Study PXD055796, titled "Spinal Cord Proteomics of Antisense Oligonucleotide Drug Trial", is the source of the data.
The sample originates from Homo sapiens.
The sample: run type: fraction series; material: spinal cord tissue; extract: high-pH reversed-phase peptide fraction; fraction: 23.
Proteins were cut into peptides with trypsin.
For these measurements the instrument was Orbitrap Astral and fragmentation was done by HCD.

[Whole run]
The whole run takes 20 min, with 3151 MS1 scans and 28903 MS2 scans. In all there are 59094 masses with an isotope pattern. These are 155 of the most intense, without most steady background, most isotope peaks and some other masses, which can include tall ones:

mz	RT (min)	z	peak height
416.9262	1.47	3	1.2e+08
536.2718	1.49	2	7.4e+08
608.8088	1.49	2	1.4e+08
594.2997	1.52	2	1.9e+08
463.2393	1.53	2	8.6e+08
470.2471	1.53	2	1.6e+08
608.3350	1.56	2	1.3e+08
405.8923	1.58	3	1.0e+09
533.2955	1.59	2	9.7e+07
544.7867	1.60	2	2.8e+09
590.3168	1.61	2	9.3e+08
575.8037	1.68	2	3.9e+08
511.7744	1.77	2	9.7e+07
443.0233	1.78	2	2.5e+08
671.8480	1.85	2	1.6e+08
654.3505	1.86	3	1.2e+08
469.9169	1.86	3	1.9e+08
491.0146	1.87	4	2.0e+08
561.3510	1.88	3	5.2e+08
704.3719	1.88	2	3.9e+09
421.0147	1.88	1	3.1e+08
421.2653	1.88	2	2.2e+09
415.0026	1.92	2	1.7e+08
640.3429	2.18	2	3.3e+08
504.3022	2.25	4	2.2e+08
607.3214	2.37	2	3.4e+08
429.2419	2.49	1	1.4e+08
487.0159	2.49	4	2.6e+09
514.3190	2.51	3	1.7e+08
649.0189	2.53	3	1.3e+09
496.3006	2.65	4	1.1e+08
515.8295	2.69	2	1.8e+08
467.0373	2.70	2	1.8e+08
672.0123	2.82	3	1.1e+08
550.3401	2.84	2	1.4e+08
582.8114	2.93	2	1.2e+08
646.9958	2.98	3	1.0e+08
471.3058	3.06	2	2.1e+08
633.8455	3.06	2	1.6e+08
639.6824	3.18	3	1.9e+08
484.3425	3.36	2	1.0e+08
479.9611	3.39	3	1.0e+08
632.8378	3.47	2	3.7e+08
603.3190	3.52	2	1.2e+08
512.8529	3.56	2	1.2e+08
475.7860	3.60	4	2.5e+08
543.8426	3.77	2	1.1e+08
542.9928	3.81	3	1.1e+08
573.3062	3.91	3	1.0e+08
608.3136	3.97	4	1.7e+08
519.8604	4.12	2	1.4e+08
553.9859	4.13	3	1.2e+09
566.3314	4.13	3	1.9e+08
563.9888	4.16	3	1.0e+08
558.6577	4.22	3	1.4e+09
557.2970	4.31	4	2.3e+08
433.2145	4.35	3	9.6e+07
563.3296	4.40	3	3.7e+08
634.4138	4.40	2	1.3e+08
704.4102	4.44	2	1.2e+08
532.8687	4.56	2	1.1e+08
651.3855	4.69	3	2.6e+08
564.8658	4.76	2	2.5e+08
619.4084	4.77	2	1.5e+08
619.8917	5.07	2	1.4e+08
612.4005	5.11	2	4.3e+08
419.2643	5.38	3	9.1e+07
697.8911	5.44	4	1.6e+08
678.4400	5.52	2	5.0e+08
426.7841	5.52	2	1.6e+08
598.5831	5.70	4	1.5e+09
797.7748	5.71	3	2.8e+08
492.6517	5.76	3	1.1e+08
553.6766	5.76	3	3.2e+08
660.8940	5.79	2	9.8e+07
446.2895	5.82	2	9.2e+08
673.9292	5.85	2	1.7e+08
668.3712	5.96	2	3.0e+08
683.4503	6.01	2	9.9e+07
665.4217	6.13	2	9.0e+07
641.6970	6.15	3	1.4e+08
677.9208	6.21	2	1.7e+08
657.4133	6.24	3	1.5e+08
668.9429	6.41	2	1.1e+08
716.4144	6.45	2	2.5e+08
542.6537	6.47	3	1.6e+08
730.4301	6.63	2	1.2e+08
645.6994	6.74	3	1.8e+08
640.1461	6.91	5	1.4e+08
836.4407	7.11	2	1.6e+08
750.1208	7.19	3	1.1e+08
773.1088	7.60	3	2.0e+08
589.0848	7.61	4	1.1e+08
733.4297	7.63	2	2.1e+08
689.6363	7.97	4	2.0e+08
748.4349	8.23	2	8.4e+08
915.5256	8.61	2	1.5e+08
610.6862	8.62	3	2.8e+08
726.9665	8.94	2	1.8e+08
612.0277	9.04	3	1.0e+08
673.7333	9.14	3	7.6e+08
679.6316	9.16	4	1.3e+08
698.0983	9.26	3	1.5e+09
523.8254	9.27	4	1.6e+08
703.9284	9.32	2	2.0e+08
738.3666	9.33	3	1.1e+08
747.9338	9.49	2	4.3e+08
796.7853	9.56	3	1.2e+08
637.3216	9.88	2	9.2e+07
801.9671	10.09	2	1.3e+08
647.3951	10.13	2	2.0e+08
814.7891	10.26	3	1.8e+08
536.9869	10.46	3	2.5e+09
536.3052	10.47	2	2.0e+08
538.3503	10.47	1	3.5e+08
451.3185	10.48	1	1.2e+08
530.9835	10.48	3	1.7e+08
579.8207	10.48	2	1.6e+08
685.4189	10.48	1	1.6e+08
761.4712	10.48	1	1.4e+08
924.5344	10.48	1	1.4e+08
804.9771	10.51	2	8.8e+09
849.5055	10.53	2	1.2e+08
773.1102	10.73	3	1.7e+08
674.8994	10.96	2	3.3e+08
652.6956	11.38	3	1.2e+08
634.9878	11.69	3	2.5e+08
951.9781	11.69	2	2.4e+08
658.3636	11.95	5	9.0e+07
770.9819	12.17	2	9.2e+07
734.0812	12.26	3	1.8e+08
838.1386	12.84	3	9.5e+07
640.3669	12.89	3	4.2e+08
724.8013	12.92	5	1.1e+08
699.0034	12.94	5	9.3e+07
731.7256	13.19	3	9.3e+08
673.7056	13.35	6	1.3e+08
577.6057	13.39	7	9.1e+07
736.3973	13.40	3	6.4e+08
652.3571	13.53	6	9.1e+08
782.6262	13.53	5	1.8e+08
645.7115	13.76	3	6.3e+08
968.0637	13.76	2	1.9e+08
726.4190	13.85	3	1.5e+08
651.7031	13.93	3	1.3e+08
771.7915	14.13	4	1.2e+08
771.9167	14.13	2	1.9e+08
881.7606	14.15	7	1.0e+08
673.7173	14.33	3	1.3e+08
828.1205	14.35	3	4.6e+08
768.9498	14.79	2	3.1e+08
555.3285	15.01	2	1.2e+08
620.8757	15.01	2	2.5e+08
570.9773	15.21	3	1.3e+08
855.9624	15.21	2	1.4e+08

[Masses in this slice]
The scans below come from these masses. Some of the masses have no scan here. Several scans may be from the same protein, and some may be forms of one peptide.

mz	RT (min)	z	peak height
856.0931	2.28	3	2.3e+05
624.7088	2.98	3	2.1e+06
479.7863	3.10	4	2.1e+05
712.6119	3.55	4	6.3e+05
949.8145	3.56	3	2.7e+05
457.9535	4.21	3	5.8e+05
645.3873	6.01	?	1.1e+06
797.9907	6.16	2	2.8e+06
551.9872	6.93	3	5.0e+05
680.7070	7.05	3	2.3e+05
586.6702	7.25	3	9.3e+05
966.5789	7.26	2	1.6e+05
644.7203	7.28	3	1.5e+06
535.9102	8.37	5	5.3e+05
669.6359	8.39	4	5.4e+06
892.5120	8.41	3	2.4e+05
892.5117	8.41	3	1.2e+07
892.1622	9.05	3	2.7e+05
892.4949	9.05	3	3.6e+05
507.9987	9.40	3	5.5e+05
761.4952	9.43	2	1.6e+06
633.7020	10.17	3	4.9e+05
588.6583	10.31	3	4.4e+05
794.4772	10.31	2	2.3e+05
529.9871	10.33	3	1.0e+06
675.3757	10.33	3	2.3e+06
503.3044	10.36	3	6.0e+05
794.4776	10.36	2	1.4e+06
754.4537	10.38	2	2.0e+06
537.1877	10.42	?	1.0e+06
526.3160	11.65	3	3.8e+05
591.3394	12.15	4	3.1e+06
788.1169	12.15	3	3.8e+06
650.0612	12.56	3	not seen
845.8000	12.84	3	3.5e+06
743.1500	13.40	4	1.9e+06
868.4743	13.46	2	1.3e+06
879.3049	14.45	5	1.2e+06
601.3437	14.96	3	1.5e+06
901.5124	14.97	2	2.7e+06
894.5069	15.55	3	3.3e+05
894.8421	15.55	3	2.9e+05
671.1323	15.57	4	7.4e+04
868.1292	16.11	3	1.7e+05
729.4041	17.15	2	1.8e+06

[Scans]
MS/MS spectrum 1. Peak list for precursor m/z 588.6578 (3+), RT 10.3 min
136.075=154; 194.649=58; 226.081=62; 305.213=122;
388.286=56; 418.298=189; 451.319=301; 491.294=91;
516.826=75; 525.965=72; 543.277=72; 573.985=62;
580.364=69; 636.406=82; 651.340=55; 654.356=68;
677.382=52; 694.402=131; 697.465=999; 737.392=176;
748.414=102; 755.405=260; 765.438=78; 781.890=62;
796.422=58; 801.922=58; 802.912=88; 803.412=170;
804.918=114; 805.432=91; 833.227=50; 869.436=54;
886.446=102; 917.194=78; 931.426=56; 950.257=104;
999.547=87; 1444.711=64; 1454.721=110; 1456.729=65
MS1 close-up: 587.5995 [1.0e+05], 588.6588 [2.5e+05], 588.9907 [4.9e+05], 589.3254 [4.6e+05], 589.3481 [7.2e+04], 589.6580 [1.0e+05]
Leading candidate: (tmtpro)-WYTMLANEK(tmtpro)
Confidence in the match: 0.99
Source protein: SPRY domain-containing protein 4 (SPRYD4, Q8WW59)
Ions assigned: 451.319: y1; 755.405: b3; 737.392: b3-18; 136.075: Y immonium; 694.402: y3; 305.213: tag ion; 886.446: b4; 748.414: y4-17; 491.294: b1; 765.438: y4; 580.364: y2; 654.356: b2; 677.382: y3-17

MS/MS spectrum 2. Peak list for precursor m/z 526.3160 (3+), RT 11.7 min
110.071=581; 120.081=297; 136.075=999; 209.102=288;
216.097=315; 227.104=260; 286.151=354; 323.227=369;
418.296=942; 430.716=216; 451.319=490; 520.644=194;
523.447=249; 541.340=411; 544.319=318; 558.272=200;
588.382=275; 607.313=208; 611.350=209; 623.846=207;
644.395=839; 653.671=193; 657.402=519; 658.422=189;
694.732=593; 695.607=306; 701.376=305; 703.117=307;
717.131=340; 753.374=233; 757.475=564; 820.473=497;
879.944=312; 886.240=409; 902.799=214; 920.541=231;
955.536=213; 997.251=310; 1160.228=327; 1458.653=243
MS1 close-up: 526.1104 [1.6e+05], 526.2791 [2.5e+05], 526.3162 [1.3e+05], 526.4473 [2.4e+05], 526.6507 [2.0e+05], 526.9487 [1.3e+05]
Leading candidate: (tmtpro)-LPEIYIQLQR
Confidence in the match: 0.99
Source protein: EH domain-containing protein 4 (EHD4, Q9H223)
Ions assigned: 136.075: Y immonium; 418.296: b1; 644.395: b3; 757.475: b4; 657.402: y5; 820.473: y6; 286.151: y2-17; 544.319: y4; 920.541: b5; 520.644: precursor-17^3+

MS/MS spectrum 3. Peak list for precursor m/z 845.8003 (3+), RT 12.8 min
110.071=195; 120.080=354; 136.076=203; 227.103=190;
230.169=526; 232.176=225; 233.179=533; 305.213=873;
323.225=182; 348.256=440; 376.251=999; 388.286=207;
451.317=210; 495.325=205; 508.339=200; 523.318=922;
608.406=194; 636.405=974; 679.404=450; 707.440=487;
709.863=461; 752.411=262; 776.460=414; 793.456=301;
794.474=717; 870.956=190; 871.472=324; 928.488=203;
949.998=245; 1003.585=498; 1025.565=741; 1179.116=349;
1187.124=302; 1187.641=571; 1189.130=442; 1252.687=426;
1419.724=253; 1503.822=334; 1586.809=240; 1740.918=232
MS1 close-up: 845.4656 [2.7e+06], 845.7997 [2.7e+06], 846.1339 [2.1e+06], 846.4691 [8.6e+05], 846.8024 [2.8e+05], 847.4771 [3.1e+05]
Leading candidate: no confident match

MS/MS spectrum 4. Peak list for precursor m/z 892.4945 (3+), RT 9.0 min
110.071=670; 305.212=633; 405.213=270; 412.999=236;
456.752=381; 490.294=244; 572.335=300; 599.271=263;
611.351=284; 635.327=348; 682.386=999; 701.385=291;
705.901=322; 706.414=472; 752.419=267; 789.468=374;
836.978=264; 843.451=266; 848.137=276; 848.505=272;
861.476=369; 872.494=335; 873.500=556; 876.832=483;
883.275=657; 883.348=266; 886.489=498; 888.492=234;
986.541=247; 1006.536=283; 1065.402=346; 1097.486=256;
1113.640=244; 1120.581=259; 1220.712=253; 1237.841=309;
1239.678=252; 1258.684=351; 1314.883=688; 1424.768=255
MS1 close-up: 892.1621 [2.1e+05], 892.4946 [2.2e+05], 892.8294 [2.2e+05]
Leading candidate: (tmtpro)-ANPNARALN(deam)GFTPLHIAC(cam)K(tmtpro) picked at isotope +1
Confidence in the match: 0.45
Source protein: Ankyrin-2 (ANK2, Q01484), if the peptide is right
Ions assigned: 682.386: y3; 110.071: H immonium; 305.212: tag ion; 886.489: precursor-17^3+; 701.385: b4; 611.351: y2; 490.294: b2

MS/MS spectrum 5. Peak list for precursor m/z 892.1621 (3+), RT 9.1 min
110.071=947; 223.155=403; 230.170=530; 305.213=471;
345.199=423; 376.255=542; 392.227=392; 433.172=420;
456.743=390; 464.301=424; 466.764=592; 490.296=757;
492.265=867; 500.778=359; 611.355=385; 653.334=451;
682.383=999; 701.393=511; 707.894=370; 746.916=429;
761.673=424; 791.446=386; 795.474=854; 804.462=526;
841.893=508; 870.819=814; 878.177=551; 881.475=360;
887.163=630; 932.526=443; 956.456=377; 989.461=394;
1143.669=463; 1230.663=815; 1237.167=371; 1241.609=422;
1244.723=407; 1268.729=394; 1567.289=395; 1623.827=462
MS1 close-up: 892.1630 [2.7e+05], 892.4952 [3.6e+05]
Leading candidate: (tmtpro)-ANPNAR(cit)ALNGFTPLHIAC(cam)K(tmtpro)
Confidence in the match: 0.30
Alternative assignments: (tmtpro)-ANPNARALN(deam)GFTPLHIAC(cam)K(tmtpro) (0.10)
The site of the modification is ambiguous.
Source protein: Ankyrin-2 (ANK2, Q01484), if the peptide is right
Ions assigned (first sequence): 682.383: y3; 110.071: H immonium; 492.265: b7-17^2+; 795.474: y4; 490.296: b2; 466.764: y5^2+; 376.255: b1; 701.393: b4; 305.213: tag ion; 932.526: y5; 456.743: b6-17^2+; 611.355: y2; 500.778: b7^2+

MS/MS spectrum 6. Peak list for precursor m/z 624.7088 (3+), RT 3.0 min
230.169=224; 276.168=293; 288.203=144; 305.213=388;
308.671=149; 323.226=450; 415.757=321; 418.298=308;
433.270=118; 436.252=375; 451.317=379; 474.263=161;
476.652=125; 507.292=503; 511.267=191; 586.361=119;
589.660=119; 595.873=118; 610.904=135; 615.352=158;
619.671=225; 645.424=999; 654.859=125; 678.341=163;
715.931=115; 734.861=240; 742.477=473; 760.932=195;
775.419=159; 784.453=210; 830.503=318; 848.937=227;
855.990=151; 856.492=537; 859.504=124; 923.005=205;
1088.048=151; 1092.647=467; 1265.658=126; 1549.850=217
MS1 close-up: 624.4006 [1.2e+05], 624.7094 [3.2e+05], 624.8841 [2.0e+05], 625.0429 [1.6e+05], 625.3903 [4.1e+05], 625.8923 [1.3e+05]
Leading candidate: no peptide assigned

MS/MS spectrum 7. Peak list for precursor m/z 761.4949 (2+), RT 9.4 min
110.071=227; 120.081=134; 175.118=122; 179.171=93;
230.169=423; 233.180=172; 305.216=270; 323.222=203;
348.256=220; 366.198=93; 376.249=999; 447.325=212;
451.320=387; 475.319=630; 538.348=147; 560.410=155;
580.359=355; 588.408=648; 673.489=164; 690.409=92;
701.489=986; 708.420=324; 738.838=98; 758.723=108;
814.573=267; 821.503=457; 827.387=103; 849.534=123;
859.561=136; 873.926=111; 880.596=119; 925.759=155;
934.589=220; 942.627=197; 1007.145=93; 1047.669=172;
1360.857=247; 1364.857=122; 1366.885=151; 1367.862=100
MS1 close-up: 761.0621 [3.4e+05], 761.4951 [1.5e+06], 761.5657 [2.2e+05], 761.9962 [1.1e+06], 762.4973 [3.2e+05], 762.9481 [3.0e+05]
Leading candidate: (tmtpro)-AVLLLQEK(tmtpro)
Confidence in the match: 0.99
Source protein: Lanosterol synthase (LSS, P48449)
Ions assigned: 376.249: b1; 701.489: b4; 588.408: b3; 475.319: b2; 821.503: y4; 451.320: y1; 580.359: y2; 708.420: y3; 305.216: tag ion; 814.573: b5; 934.589: y5; 348.256: a1; 447.325: a2; 942.627: b6; 1047.669: y6; 673.489: a4; 560.410: a3; 690.409: y3-18

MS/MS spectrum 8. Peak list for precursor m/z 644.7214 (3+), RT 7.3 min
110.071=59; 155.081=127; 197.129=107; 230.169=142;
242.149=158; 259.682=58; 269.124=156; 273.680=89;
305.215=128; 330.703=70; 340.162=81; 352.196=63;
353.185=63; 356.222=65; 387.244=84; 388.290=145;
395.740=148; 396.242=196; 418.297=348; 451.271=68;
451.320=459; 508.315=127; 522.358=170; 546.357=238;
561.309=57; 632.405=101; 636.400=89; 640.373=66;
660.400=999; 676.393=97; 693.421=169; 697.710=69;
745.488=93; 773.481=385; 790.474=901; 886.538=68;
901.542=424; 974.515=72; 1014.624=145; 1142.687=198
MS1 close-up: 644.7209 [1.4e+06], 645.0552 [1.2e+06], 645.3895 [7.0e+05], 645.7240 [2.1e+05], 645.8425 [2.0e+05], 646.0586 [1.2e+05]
Leading candidate: (tmtpro)-LQNLQLQPGNAK(tmtpro)
Confidence in the match: 0.99
Source protein: Sterol carrier protein 2 (SCP2, P22307)
Ions assigned: 660.400: b3; 790.474: y5; 451.320: y1; 901.542: b5; 773.481: b4; 418.297: b1; 546.357: b2; 1142.687: b7; 522.358: y2; 693.421: y4; 242.149: int LQ; 269.124: int PGN; 395.740: y5^2+; 1014.624: b6; 305.215: tag ion; 155.081: int PG; 632.405: a3; 676.393: y4-17; 745.488: a4; 636.400: y3; 340.162: int PGNA

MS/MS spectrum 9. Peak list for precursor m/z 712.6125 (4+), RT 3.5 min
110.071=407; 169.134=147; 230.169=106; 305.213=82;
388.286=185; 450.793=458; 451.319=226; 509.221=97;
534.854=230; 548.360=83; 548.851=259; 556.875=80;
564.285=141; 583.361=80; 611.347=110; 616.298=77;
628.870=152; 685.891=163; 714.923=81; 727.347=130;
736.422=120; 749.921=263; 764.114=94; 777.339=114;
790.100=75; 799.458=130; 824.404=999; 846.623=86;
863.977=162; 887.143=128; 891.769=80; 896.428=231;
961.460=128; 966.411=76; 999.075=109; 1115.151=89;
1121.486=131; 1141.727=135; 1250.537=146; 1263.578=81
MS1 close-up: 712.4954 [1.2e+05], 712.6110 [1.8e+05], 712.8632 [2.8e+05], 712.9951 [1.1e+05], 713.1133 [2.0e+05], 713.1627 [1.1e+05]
Leading candidate: (tmtpro)-YK(tmtpro)PVC(cam)NQVEC(cam)HPYFNQR
Confidence in the match: 0.99
Source protein: Aldo-keto reductase family 1 member C1 (AKR1C1, Q04828) (or a close relative)
Ions assigned: 824.404: y6; 450.793: b2^2+; 110.071: H immonium; 749.921: b7^2+; 548.851: b4^2+; 685.891: b6^2+; 863.977: b9^2+; 628.870: b5^2+; 1250.537: y9; 564.285: y4; 1121.486: y8; 727.347: y5; 799.458: b8^2+; 961.460: y7; 305.213: tag ion; 891.769: b16^3+

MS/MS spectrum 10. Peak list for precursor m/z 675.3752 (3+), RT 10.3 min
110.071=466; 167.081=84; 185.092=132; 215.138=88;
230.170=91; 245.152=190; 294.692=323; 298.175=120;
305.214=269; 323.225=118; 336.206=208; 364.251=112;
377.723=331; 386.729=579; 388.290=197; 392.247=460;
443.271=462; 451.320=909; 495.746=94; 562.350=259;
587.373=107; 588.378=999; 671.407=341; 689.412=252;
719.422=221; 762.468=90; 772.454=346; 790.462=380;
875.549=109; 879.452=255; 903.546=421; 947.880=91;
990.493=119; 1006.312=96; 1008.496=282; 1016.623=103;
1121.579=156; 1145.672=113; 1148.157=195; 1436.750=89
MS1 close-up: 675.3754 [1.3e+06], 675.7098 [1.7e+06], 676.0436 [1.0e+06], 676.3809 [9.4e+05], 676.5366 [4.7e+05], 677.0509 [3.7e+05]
Leading candidate: (tmtpro)-SPVTTLLEC(cam)MHK(tmtpro)
Confidence in the match: 0.99
Source protein: Double-stranded RNA-specific adenosine deaminase (ADAR, P55265)
Ions assigned: 451.320: y1; 110.071: H immonium; 392.247: b1; 903.546: b6; 790.462: b5; 772.454: b5-18; 671.407: b4-18; 294.692: y2^2+; 1008.496: y5; 305.214: tag ion; 879.452: y4; 689.412: b4; 719.422: y3; 1121.579: y6; 298.175: int PVT; 990.493: y5-18; 1145.672: b8; 364.251: a1; 875.549: a6; 1016.623: b7; 495.746: y5-18^2+; 762.468: a5; 1436.750: b10; 215.138: int TL

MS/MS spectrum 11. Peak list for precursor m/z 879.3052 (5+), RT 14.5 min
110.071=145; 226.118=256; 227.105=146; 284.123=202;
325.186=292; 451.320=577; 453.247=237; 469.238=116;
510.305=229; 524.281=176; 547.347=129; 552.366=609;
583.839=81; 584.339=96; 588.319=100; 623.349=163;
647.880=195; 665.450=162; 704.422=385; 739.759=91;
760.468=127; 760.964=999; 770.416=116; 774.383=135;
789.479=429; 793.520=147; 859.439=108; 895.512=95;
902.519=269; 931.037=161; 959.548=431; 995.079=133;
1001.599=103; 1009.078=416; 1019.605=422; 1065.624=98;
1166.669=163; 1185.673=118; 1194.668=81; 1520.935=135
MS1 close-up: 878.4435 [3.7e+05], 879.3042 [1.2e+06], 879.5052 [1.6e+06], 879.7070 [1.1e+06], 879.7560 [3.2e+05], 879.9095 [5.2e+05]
Leading candidate: (tmtpro)-IK(tmtpro)QDSNLIGPEGGVLSSTVVPQVQAVFPEGALTK(tmtpro) picked at isotope +1
Confidence in the match: 0.90
Source protein: Ankyrin-2 (ANK2, Q01484)
Ions assigned: 760.964: b8^2+; 552.366: y2; 451.320: y1; 959.548: b13^2+; 789.479: b9^2+; 1019.605: y7; 1009.078: b14^2+; 704.422: b7^2+; 325.186: int VPQ; 902.519: b11^2+; 226.118: int PQ; 453.247: int PQVQ; 510.305: y7^2+; 284.123: int GPE; 647.880: b6^2+; 524.281: int PQVQA; 1166.669: y8; 623.349: int PQVQAV; 665.450: y3; 931.037: b12^2+; 793.520: y5; 1520.935: b8; 547.347: b4^2+; 1001.599: y7-18; 1065.624: b15^2+; 584.339: y8^2+ isotope; 583.839: y8^2+; 1194.668: b18-17^2+

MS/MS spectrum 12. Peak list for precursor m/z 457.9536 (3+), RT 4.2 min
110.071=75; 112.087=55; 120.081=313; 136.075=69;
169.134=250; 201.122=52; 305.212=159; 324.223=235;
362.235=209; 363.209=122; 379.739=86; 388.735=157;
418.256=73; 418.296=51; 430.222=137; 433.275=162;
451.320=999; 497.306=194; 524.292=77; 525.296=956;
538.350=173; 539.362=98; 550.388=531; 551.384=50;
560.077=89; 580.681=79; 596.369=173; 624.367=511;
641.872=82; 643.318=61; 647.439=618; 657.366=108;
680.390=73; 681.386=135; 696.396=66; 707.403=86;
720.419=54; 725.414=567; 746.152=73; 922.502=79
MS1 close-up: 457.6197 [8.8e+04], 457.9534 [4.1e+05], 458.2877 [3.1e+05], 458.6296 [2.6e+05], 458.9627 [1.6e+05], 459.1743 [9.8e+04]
Leading candidate: (tmtpro)-GYVTPVK(tmtpro)
Confidence in the match: 0.99
Source protein: Cathepsin K (CTSK, P43235) (or a close relative)
Ions assigned: 451.320: y1; 525.296: b2; 647.439: y3; 725.414: b4; 550.388: y2; 624.367: b3; 324.223: y3^2+; 362.235: b1; 497.306: a2; 596.369: a3; 305.212: tag ion; 707.403: b4-18; 136.075: Y immonium; 201.122: int VT

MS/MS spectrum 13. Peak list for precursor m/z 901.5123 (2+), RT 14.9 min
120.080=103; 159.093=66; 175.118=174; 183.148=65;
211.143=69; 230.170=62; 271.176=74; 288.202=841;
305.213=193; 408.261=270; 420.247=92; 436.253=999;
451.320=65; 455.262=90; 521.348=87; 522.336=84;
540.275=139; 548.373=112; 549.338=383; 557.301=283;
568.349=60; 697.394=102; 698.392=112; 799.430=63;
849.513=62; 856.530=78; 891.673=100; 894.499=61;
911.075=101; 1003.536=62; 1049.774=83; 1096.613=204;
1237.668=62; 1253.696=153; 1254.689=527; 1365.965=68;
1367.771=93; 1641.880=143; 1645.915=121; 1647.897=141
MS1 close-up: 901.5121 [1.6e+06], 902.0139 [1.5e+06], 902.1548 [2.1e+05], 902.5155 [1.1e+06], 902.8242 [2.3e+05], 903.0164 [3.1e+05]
Leading candidate: (tmtpro)-MLPPLFLEPGDLR
Confidence in the match: 0.99
Source protein: Cytochrome c oxidase subunit 2 (MT-CO2, P00403)
Ions assigned: 436.253: b1; 288.202: y2; 549.338: b2; 557.301: y5; 408.261: a1; 305.213: tag ion; 175.118: y1; 1253.696: y11; 540.275: y5-17; 120.080: F immonium; 697.394: int PPLFLE; 455.262: int PPLF; 521.348: a2; 856.530: b5; 271.176: y2-17; 211.143: int LP; 183.148: int LP-28; 799.430: y7; 568.349: int PPLFL

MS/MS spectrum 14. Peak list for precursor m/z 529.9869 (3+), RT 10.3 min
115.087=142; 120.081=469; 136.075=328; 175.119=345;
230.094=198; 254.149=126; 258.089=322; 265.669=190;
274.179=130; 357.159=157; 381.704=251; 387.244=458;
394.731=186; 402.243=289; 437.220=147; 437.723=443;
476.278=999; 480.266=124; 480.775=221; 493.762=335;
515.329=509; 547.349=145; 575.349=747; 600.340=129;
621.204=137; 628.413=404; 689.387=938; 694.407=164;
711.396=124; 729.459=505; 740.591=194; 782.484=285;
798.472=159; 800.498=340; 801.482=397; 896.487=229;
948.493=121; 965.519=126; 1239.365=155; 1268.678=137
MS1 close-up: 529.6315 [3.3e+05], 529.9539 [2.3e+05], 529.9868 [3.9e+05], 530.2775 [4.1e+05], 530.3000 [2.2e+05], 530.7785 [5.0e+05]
Leading candidate: (tmtpro)-GNVNVATLLLNR
Confidence in the match: 0.99
Source protein: Ankyrin-2 (ANK2, Q01484)
Ions assigned: 476.278: b2; 689.387: b4; 575.349: b3; 515.329: y4; 729.459: y6; 628.413: y5; 175.119: y1; 800.498: y7; 402.243: y3; 782.484: y7-18; 547.349: a3

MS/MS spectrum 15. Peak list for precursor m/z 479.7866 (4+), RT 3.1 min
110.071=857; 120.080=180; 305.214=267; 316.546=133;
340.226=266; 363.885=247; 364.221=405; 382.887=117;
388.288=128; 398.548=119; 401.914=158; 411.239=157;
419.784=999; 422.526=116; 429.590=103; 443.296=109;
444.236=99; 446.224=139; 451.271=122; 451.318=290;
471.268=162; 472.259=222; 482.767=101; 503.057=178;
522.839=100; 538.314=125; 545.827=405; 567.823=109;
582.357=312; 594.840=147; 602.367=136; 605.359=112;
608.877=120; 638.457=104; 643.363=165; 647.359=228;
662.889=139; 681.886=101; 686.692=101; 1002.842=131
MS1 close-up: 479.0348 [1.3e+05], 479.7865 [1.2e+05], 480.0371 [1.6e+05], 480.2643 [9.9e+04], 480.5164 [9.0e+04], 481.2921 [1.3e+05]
Leading candidate: (tmtpro)-TK(tmtpro)HDLMMK(tmtpro)
Confidence in the match: 0.99
Source protein: Cleavage and polyadenylation specificity factor subunit 2 (CPSF2, Q9P2I0)
Ions assigned: 419.784: b2^2+; 110.071: H immonium; 364.221: b4^3+; 545.827: b4^2+; 582.357: y2; 451.318: y1; 305.214: tag ion; 401.914: b5^3+; 602.367: b5^2+

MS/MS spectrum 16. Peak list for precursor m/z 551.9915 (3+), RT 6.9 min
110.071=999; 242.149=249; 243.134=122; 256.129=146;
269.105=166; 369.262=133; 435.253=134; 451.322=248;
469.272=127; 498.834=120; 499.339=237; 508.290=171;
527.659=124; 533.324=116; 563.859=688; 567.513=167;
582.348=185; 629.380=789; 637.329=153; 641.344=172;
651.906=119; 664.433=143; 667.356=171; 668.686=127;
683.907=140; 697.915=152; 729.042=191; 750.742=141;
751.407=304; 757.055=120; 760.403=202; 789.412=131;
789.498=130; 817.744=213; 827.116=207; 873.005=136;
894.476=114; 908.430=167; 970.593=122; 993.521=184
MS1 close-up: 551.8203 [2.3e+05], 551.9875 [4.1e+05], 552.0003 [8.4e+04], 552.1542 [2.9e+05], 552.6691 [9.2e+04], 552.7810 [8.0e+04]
Leading candidate: (tmtpro)-K(tmtpro)FLEMHQL
Confidence in the match: 0.95
Source protein: Phosphoserine aminotransferase (PSAT1, Q9Y617)
Ions assigned: 110.071: H immonium; 629.380: b5^2+; 563.859: b4^2+; 242.149: y2-18; 499.339: b3^2+; 697.915: b6^2+; 369.262: b1^2+; 243.134: y2-17

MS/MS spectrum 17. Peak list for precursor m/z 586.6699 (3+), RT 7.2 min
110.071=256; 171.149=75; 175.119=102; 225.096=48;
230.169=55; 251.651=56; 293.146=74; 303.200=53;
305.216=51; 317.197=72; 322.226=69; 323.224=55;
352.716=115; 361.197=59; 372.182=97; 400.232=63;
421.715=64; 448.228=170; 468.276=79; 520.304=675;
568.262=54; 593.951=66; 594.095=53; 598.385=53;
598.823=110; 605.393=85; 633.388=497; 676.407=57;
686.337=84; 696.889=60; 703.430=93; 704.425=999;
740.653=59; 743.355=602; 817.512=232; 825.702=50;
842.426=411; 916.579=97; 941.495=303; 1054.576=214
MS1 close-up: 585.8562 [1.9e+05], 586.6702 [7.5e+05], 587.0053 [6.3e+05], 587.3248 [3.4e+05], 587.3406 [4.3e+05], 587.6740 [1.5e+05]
Leading candidate: (tmtpro)-TNLALVVGTHSWR
Confidence in the match: 0.99
Source protein: Sodium/calcium exchanger 3 (SLC8A3, P57103)
Ions assigned: 704.425: b4; 520.304: b2; 743.355: y6; 633.388: b3; 842.426: y7; 941.495: y8; 110.071: H immonium; 817.512: b5; 1054.576: y9; 448.228: y3; 175.119: y1; 916.579: b6; 372.182: y6^2+; 605.393: a3; 686.337: y5; 293.146: y4^2+; 421.715: y7^2+; 361.197: y2; 568.262: y4-17; 305.216: tag ion; 225.096: int HS

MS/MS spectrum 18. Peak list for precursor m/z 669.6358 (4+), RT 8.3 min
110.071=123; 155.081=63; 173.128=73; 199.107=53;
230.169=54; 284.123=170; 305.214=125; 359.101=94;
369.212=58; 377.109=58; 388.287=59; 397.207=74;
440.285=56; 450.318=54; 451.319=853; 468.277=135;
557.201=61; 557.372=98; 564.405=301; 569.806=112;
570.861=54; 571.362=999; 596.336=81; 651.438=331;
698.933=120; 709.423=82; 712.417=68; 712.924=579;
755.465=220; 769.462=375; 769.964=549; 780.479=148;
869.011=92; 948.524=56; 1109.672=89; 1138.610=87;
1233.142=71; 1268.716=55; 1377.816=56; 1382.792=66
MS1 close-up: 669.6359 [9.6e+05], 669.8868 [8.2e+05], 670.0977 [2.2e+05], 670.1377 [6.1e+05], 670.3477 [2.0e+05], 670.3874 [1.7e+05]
Leading candidate: (tmtpro)-YAGLK(tmtpro)PGELPTC(cam)ESLK(tmtpro)
Confidence in the match: 0.99
Source protein: Phosphoglycerate mutase 2 (PGAM2, P15259)
Ions assigned: 571.362: b5^2+; 451.319: y1; 712.924: b8^2+; 769.964: b9^2+ isotope; 769.462: b9^2+; 651.438: y3; 564.405: y2; 284.123: int PGE; 780.479: y4; 468.277: b1; 305.214: tag ion; 569.806: y7^2+; 359.101: int C(cam)ES-18; 1138.610: y7; 709.423: b4; 596.336: b3; 397.207: int PGEL; 155.081: int PG; 377.109: int C(cam)ES; 948.524: b12^2+; 440.285: a1; 199.107: int PT

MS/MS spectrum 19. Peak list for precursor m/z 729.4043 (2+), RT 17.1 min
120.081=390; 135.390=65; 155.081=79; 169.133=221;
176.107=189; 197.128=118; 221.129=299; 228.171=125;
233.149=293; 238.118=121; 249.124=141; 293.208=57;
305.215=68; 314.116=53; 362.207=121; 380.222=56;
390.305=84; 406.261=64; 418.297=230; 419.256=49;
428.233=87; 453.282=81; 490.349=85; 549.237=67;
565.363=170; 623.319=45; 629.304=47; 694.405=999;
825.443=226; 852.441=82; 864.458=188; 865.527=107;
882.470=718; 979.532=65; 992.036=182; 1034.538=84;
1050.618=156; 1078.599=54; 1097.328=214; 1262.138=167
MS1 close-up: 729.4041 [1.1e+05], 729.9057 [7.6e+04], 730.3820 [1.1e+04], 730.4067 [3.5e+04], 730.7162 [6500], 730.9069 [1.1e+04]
Leading candidate: (tmtpro)-IFEMGPVFTL
Confidence in the match: 0.99
Source protein: Cytochrome c oxidase subunit 2 (MT-CO2, P00403)
Ions assigned: 694.405: b3; 882.470: b5; 120.081: F immonium; 221.129: int FT-28; 233.149: y2; 418.297: b1; 825.443: b4; 169.133: int PV-28; 864.458: b5-18; 565.363: b2; 249.124: int FT; 362.207: y3-18; 197.128: int PV; 390.305: a1; 155.081: int GP; 305.215: tag ion; 979.532: b6; 380.222: y3; 1078.599: b7

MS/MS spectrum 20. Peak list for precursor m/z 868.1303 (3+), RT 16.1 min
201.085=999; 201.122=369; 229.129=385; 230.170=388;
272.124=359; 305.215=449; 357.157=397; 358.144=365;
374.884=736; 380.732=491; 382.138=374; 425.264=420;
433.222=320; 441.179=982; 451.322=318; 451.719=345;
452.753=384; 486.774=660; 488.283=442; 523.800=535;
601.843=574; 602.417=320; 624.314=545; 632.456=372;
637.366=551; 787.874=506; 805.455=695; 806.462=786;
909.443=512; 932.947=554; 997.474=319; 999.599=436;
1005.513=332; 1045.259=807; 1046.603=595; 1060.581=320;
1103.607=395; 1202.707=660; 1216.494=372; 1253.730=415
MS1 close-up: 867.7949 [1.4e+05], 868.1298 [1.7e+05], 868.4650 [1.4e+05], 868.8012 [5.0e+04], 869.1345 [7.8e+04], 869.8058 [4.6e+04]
Leading candidate: (tmtpro)-MAIQGFHLIDADRIYQ(deam)HLR
Confidence in the match: 0.45
Source protein: Nesprin-2 (SYNE2, Q8WXH0), if the peptide is right
Ions assigned: 805.455: b5; 601.843: b8^2+; 305.215: tag ion; 425.264: y3

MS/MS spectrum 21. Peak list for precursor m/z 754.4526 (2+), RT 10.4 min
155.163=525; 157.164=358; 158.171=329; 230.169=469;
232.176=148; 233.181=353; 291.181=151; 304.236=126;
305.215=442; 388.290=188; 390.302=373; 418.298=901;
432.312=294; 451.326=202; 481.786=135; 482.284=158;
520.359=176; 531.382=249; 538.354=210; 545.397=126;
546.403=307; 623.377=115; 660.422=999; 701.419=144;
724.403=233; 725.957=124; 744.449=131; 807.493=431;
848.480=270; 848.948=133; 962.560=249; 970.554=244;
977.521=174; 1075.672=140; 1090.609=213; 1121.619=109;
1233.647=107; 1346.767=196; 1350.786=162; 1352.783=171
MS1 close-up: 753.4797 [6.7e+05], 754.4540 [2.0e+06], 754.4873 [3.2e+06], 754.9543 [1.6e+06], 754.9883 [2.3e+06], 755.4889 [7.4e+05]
Leading candidate: (tmtpro)-ILEFYSK(tmtpro)
Confidence in the match: 0.99
Source protein: Protein O-GlcNAcase (OGA, O60502)
Ions assigned: 660.422: b3; 418.298: b1; 305.215: tag ion; 807.493: b4; 390.302: a1; 848.480: y4; 531.382: b2; 970.554: b5; 1090.609: y6; 538.354: y2; 451.326: y1; 977.521: y5; 701.419: y3

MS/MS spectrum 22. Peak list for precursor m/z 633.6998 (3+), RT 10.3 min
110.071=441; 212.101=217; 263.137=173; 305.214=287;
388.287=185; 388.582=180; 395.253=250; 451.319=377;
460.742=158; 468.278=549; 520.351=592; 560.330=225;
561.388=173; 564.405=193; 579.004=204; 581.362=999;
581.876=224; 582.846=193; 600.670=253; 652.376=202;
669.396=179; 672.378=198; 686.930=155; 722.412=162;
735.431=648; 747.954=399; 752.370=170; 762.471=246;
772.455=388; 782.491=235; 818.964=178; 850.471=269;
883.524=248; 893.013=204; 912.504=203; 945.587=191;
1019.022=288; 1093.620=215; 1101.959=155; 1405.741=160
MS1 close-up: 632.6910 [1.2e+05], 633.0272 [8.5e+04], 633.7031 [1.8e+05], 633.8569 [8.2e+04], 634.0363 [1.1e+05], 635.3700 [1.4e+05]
Leading candidate: (tmtpro)-YLPGPLQDM(ox)LK(tmtpro)
Confidence in the match: 0.99
Source protein: Complexin-1 (CPLX1, O14810)
Ions assigned: 581.362: b2; 735.431: b4; 468.278: b1; 451.319: y1; 305.214: tag ion; 762.471: y4-64; 564.405: y2; 582.846: y7^2+; 945.587: b6

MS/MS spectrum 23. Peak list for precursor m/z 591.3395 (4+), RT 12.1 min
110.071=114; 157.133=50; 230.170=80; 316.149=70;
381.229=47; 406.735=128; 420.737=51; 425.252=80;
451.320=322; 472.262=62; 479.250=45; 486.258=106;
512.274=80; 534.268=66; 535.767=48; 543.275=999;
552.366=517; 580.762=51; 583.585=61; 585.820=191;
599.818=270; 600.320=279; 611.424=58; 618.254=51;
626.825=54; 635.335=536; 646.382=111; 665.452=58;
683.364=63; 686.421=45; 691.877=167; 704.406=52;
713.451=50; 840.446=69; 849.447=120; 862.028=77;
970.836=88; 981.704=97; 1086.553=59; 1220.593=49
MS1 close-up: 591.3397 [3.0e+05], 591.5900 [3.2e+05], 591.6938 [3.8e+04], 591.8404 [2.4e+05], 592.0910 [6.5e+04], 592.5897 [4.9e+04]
Leading candidate: (tmtpro)-NGGLGHMNIALLSDLTK(tmtpro)
Confidence in the match: 0.99
Source protein: Thioredoxin-dependent peroxide reductase, mitochondrial (PRDX3, P30048)
Ions assigned: 543.275: b8^2+; 635.335: b10^2+; 552.366: y2; 451.320: y1; 600.320: b9^2+ isotope; 599.818: b9^2+; 691.877: b11^2+; 849.447: b14^2+; 110.071: H immonium; 646.382: b4; 486.258: b7^2+; 425.252: y5-18^2+; 316.149: int LSD; 840.446: b14-18^2+; 534.268: b8-18^2+; 683.364: b11-17^2+; 665.452: y3; 626.825: b10-17^2+; 420.737: b6^2+

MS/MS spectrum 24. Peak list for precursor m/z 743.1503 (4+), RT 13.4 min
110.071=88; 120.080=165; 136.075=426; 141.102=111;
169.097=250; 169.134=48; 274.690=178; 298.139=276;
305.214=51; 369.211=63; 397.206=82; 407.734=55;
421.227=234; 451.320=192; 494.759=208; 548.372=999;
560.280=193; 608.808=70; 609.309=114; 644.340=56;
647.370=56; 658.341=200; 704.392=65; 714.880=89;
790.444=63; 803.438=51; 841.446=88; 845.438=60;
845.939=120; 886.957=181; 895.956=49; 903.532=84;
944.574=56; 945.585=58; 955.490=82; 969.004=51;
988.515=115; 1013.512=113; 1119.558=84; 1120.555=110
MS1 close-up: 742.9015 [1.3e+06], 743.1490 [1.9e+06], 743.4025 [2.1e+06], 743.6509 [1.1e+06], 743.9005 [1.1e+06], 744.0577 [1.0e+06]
Leading candidate: (tmtpro)-LNDGHFMPVLGFGTYAPAEVPK(tmtpro) picked at isotope +1
Confidence in the match: 0.99
Source protein: Aldo-keto reductase family 1 member C1 (AKR1C1, Q04828) (or a close relative)
Ions assigned: 548.372: y2; 136.075: Y immonium; 298.139: int PAE; 169.097: int AP; 421.227: b5^2+; 494.759: b6^2+; 658.341: b9^2+; 560.280: b7^2+; 451.320: y1; 886.957: b14-18^2+; 274.690: y2^2+; 120.080: F immonium; 845.939: b13^2+ isotope; 988.515: b6; 609.309: b8^2+ isotope; 141.102: int AP-28; 1120.555: b7 isotope; 714.880: b10^2+; 841.446: b5; 110.071: H immonium; 1119.558: b7; 397.206: int PAEV; 608.808: b8^2+; 704.392: b4; 845.438: b13^2+; 945.585: y6 isotope; 944.574: y6; 647.370: b3; 305.214: tag ion; 895.956: b14^2+

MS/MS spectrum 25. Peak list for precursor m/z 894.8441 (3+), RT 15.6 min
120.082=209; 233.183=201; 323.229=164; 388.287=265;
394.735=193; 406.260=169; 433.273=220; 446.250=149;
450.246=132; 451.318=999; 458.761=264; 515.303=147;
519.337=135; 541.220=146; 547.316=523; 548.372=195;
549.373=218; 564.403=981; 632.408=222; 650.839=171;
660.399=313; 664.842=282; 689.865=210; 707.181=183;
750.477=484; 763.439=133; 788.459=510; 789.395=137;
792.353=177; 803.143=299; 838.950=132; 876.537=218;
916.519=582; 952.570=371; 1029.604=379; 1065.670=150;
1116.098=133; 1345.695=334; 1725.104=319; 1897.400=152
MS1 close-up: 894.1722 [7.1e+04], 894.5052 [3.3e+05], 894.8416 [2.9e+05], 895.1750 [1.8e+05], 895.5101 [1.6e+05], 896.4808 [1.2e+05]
Leading candidate: (tmtpro)-QNLQQLNSDISAITTWLK(tmtpro) picked at isotope +1
Confidence in the match: 0.99
Source protein: Nesprin-2 (SYNE2, Q8WXH0)
Ions assigned: 451.318: y1; 564.403: y2; 916.519: b5; 547.316: b2; 788.459: b4; 750.477: y3; 1029.604: b6; 952.570: y5; 1345.695: b9; 660.399: b3; 632.408: a3; 433.273: b1; 1065.670: y6

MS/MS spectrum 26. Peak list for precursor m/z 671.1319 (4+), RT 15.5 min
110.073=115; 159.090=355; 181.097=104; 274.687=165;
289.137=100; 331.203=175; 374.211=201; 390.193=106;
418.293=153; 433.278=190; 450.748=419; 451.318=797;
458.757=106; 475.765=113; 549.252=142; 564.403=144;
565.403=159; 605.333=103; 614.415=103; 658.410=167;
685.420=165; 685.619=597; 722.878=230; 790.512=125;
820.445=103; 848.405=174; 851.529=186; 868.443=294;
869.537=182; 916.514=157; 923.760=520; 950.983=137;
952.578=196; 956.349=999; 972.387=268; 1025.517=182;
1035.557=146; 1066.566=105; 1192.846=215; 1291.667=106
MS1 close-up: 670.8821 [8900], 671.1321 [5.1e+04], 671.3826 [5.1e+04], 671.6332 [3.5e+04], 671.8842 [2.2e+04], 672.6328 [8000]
Leading candidate: (tmtpro)-QNLQQLNSDISAITTWLK(tmtpro)
Confidence in the match: 0.90
Source protein: Nesprin-2 (SYNE2, Q8WXH0)
Ions assigned: 451.318: y1; 159.090: W immonium; 952.578: y5; 851.529: y4; 916.514: b5; 564.403: y2

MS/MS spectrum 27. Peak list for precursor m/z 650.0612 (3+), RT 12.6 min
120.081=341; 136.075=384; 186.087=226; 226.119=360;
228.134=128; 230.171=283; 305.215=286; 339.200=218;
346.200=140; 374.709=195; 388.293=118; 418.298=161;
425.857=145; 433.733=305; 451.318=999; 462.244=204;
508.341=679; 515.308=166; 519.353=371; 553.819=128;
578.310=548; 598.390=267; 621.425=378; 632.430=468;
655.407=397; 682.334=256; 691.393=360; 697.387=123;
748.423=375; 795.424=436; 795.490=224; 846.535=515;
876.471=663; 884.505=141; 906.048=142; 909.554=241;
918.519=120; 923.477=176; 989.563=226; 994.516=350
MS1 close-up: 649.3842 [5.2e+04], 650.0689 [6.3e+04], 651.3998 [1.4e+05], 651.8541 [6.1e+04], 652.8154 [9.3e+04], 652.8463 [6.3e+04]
Leading candidate: (tmtpro)-SDALGQILPQLGK(tmtpro)
Confidence in the match: 0.99
Source protein: Phosphatidate phosphatase LPIN2 (LPIN2, Q92539)
Ions assigned: 451.318: y1; 508.341: y2; 876.471: b6; 578.310: b3; 846.535: y5; 621.425: y3; 691.393: b4; 305.215: tag ion; 989.563: b7; 339.200: int LPQ

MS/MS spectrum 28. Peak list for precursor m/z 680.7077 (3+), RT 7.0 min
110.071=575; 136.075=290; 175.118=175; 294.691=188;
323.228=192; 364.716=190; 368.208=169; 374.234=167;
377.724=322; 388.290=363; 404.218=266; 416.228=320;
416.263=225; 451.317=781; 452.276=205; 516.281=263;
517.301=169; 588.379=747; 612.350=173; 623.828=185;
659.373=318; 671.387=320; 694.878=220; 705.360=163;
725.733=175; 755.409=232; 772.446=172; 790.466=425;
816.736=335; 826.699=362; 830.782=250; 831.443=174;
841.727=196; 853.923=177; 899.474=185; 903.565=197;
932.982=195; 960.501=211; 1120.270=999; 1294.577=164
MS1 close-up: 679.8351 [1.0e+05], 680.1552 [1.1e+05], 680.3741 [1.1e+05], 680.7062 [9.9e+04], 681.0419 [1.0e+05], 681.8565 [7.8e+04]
Leading candidate: (tmtpro)-SPVTTLLEC(cam)M(ox)HK(tmtpro)
Confidence in the match: 0.90
Source protein: Double-stranded RNA-specific adenosine deaminase (ADAR, P55265)
Ions assigned: 451.317: y1; 588.379: y2; 110.071: H immonium; 659.373: precursor-64^3+; 294.691: y2^2+; 831.443: y4-64; 772.446: b5-18; 368.208: y3^2+

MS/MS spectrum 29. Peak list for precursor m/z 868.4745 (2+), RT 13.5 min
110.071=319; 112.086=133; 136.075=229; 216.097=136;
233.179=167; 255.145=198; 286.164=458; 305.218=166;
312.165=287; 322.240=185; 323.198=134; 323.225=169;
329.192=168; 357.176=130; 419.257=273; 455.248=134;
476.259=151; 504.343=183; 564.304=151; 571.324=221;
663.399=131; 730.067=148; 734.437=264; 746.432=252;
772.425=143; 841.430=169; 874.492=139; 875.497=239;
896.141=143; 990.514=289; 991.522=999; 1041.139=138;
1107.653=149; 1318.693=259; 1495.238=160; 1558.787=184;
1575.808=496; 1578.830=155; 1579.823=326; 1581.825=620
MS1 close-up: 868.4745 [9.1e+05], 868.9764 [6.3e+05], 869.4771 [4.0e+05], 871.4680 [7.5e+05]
Leading candidate: (tmtpro)-NIVDQIWSFGPR
Confidence in the match: 0.90
Source protein: Elongation factor-like GTPase 1 (EFL1, Q7Z2Z2)
Ions assigned: 990.514: y8; 312.165: y3-17; 419.257: b1; 746.432: b4; 255.145: y2-17; 504.343: a2; 329.192: y3; 476.259: y4; 874.492: b5; 112.086: R-17 immonium; 357.176: int DQI

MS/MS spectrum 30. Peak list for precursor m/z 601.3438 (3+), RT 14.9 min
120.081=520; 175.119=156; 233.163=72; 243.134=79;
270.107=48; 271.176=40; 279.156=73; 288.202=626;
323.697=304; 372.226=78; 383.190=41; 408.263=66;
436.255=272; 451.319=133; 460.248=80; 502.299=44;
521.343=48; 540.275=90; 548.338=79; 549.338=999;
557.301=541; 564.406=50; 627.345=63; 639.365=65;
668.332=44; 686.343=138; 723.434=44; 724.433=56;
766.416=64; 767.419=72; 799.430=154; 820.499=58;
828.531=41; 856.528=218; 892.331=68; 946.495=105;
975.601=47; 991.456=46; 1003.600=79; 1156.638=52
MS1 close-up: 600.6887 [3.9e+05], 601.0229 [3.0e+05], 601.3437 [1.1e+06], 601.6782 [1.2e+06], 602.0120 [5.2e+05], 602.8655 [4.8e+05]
Same neutral mass as scan 13, at another charge and at about the same time. The peaks in common include scan 13's b1, b2, b5, y1, y2, y5 and y7.
Leading candidate: (tmtpro)-MLPPLFLEPGDLR
Confidence in the match: 0.99
Source protein: Cytochrome c oxidase subunit 2 (MT-CO2, P00403)
Ions assigned: 549.338: b2; 288.202: y2; 557.301: y5; 120.081: F immonium; 436.255: b1; 856.528: b5; 175.119: y1; 799.430: y7; 686.343: y6; 946.495: y8; 540.275: y5-17; 460.248: y4; 243.134: int LE; 1003.600: b6; 279.156: y5^2+; 408.263: a1; 627.345: y11^2+; 1156.638: y10; 270.107: int PGD; 521.343: a2; 975.601: a6; 668.332: y6-18; 828.531: a5; 383.190: int PGDL; 271.176: y2-17

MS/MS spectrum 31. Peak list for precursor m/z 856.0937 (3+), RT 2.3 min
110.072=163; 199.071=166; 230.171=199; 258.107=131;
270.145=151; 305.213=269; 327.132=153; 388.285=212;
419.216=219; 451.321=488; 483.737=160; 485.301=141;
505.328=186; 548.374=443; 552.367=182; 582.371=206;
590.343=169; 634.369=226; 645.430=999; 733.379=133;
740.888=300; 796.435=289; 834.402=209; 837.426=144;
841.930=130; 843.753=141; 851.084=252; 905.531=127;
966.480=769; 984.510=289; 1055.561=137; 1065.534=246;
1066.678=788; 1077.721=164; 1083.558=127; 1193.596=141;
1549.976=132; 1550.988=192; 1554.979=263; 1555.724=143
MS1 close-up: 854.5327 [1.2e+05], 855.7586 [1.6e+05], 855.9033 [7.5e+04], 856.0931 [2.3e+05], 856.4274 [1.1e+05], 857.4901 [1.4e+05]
Leading candidate: (tmtpro)-TQTDSEVQESTATSDETK(tmtpro) picked at isotope +1
Confidence in the match: 0.99
Source protein: Ankyrin-2 (ANK2, Q01484)
Ions assigned: 966.480: b6; 451.321: y1; 984.510: y6; 796.435: y4; 305.213: tag ion; 1065.534: b7; 552.367: y2; 837.426: b5; 1193.596: b8; 1055.561: y7; 733.379: b4-17

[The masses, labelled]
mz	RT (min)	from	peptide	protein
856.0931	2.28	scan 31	(tmtpro)-TQTDSEVQESTATSDETK(tmtpro) picked at isotope +1	ANK2
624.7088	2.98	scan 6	unassigned	-
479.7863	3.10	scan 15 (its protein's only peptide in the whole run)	(tmtpro)-TK(tmtpro)HDLMMK(tmtpro)	CPSF2 (rests on one peptide)
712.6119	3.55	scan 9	(tmtpro)-YK(tmtpro)PVC(cam)NQVEC(cam)HPYFNQR	AKR1C1 (or a close relative)
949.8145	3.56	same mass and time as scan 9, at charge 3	(tmtpro)-YK(tmtpro)PVC(cam)NQVEC(cam)HPYFNQR	AKR1C1 (or a close relative)
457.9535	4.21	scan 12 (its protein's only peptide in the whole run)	(tmtpro)-GYVTPVK(tmtpro)	CTSK (or a close relative) (rests on one peptide)
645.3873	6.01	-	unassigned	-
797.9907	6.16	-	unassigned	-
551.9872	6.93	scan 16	(tmtpro)-K(tmtpro)FLEMHQL	PSAT1
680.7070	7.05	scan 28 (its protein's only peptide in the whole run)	(tmtpro)-SPVTTLLEC(cam)M(ox)HK(tmtpro)	ADAR (rests on one peptide)
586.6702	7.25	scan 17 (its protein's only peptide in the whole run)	(tmtpro)-TNLALVVGTHSWR	SLC8A3 (rests on one peptide)
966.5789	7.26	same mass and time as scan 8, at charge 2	(tmtpro)-LQNLQLQPGNAK(tmtpro)	SCP2
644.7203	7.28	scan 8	(tmtpro)-LQNLQLQPGNAK(tmtpro)	SCP2
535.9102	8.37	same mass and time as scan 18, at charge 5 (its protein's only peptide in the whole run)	(tmtpro)-YAGLK(tmtpro)PGELPTC(cam)ESLK(tmtpro)	PGAM2 (rests on one peptide)
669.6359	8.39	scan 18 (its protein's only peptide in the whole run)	(tmtpro)-YAGLK(tmtpro)PGELPTC(cam)ESLK(tmtpro)	PGAM2 (rests on one peptide)
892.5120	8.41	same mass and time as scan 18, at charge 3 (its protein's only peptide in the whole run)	(tmtpro)-YAGLK(tmtpro)PGELPTC(cam)ESLK(tmtpro)	PGAM2 (rests on one peptide)
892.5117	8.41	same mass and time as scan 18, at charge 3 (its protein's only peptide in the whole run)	(tmtpro)-YAGLK(tmtpro)PGELPTC(cam)ESLK(tmtpro)	PGAM2 (rests on one peptide)
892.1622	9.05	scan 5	(tmtpro)-ANPNAR(cit)ALNGFTPLHIAC(cam)K(tmtpro) (only a guess)	ANK2, if the peptide is right
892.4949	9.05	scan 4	(tmtpro)-ANPNARALN(deam)GFTPLHIAC(cam)K(tmtpro) picked at isotope +1 (only a guess)	ANK2, if the peptide is right
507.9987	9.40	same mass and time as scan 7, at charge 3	(tmtpro)-AVLLLQEK(tmtpro)	LSS
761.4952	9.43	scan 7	(tmtpro)-AVLLLQEK(tmtpro)	LSS
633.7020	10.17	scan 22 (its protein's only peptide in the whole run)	(tmtpro)-YLPGPLQDM(ox)LK(tmtpro)	CPLX1 (rests on one peptide)
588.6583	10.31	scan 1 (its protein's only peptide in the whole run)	(tmtpro)-WYTMLANEK(tmtpro)	SPRYD4 (rests on one peptide)
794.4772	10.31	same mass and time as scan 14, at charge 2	(tmtpro)-GNVNVATLLLNR	ANK2
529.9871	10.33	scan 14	(tmtpro)-GNVNVATLLLNR	ANK2
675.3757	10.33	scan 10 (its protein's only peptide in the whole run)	(tmtpro)-SPVTTLLEC(cam)MHK(tmtpro)	ADAR (rests on one peptide)
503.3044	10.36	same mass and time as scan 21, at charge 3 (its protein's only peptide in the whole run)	(tmtpro)-ILEFYSK(tmtpro)	OGA (rests on one peptide)
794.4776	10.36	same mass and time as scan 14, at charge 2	(tmtpro)-GNVNVATLLLNR	ANK2
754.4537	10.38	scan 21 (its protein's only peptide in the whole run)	(tmtpro)-ILEFYSK(tmtpro)	OGA (rests on one peptide)
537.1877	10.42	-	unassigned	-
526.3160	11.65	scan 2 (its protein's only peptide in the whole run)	(tmtpro)-LPEIYIQLQR	EHD4 (rests on one peptide)
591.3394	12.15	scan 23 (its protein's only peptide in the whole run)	(tmtpro)-NGGLGHMNIALLSDLTK(tmtpro)	PRDX3 (rests on one peptide)
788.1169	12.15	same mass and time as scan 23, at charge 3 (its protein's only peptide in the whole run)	(tmtpro)-NGGLGHMNIALLSDLTK(tmtpro)	PRDX3 (rests on one peptide)
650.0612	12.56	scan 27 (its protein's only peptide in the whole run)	(tmtpro)-SDALGQILPQLGK(tmtpro)	LPIN2 (rests on one peptide)
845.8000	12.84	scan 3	unassigned	-
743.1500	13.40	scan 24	(tmtpro)-LNDGHFMPVLGFGTYAPAEVPK(tmtpro) picked at isotope +1	AKR1C1 (or a close relative)
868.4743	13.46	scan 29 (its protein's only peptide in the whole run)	(tmtpro)-NIVDQIWSFGPR	EFL1 (rests on one peptide)
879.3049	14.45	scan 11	(tmtpro)-IK(tmtpro)QDSNLIGPEGGVLSSTVVPQVQAVFPEGALTK(tmtpro) picked at isotope +1	ANK2
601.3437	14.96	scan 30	(tmtpro)-MLPPLFLEPGDLR	MT-CO2
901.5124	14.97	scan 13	(tmtpro)-MLPPLFLEPGDLR	MT-CO2
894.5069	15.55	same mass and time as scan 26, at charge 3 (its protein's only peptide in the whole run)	(tmtpro)-QNLQQLNSDISAITTWLK(tmtpro)	SYNE2 (rests on one peptide)
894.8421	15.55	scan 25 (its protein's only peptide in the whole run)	(tmtpro)-QNLQQLNSDISAITTWLK(tmtpro) picked at isotope +1	SYNE2 (rests on one peptide)
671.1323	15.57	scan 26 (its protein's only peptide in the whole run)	(tmtpro)-QNLQQLNSDISAITTWLK(tmtpro)	SYNE2 (rests on one peptide)
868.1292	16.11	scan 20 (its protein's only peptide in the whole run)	(tmtpro)-MAIQGFHLIDADRIYQ(deam)HLR (only a guess)	SYNE2, if the peptide is right (rests on one peptide)
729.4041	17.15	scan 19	(tmtpro)-IFEMGPVFTL	MT-CO2

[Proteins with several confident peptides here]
- Scans 9 and 24: 2 peptides of Aldo-keto reductase family 1 member C1 (AKR1C1, Q04828). These scans cover residues 10-31 and 184-200 of its 323 residues. Each could also come from a close relative.
- Scans 11, 14 and 31: 3 peptides of Ankyrin-2 (ANK2, Q01484). These scans cover residues 244-255, 1157-1190 and 2363-2380 of its 3957 residues. Scans 4 and 5 may belong here too.
- Scans 13, 19 and 30: 2 peptides of Cytochrome c oxidase subunit 2 (MT-CO2, P00403). These scans cover residues 122-134 and 218-227 of its 227 residues.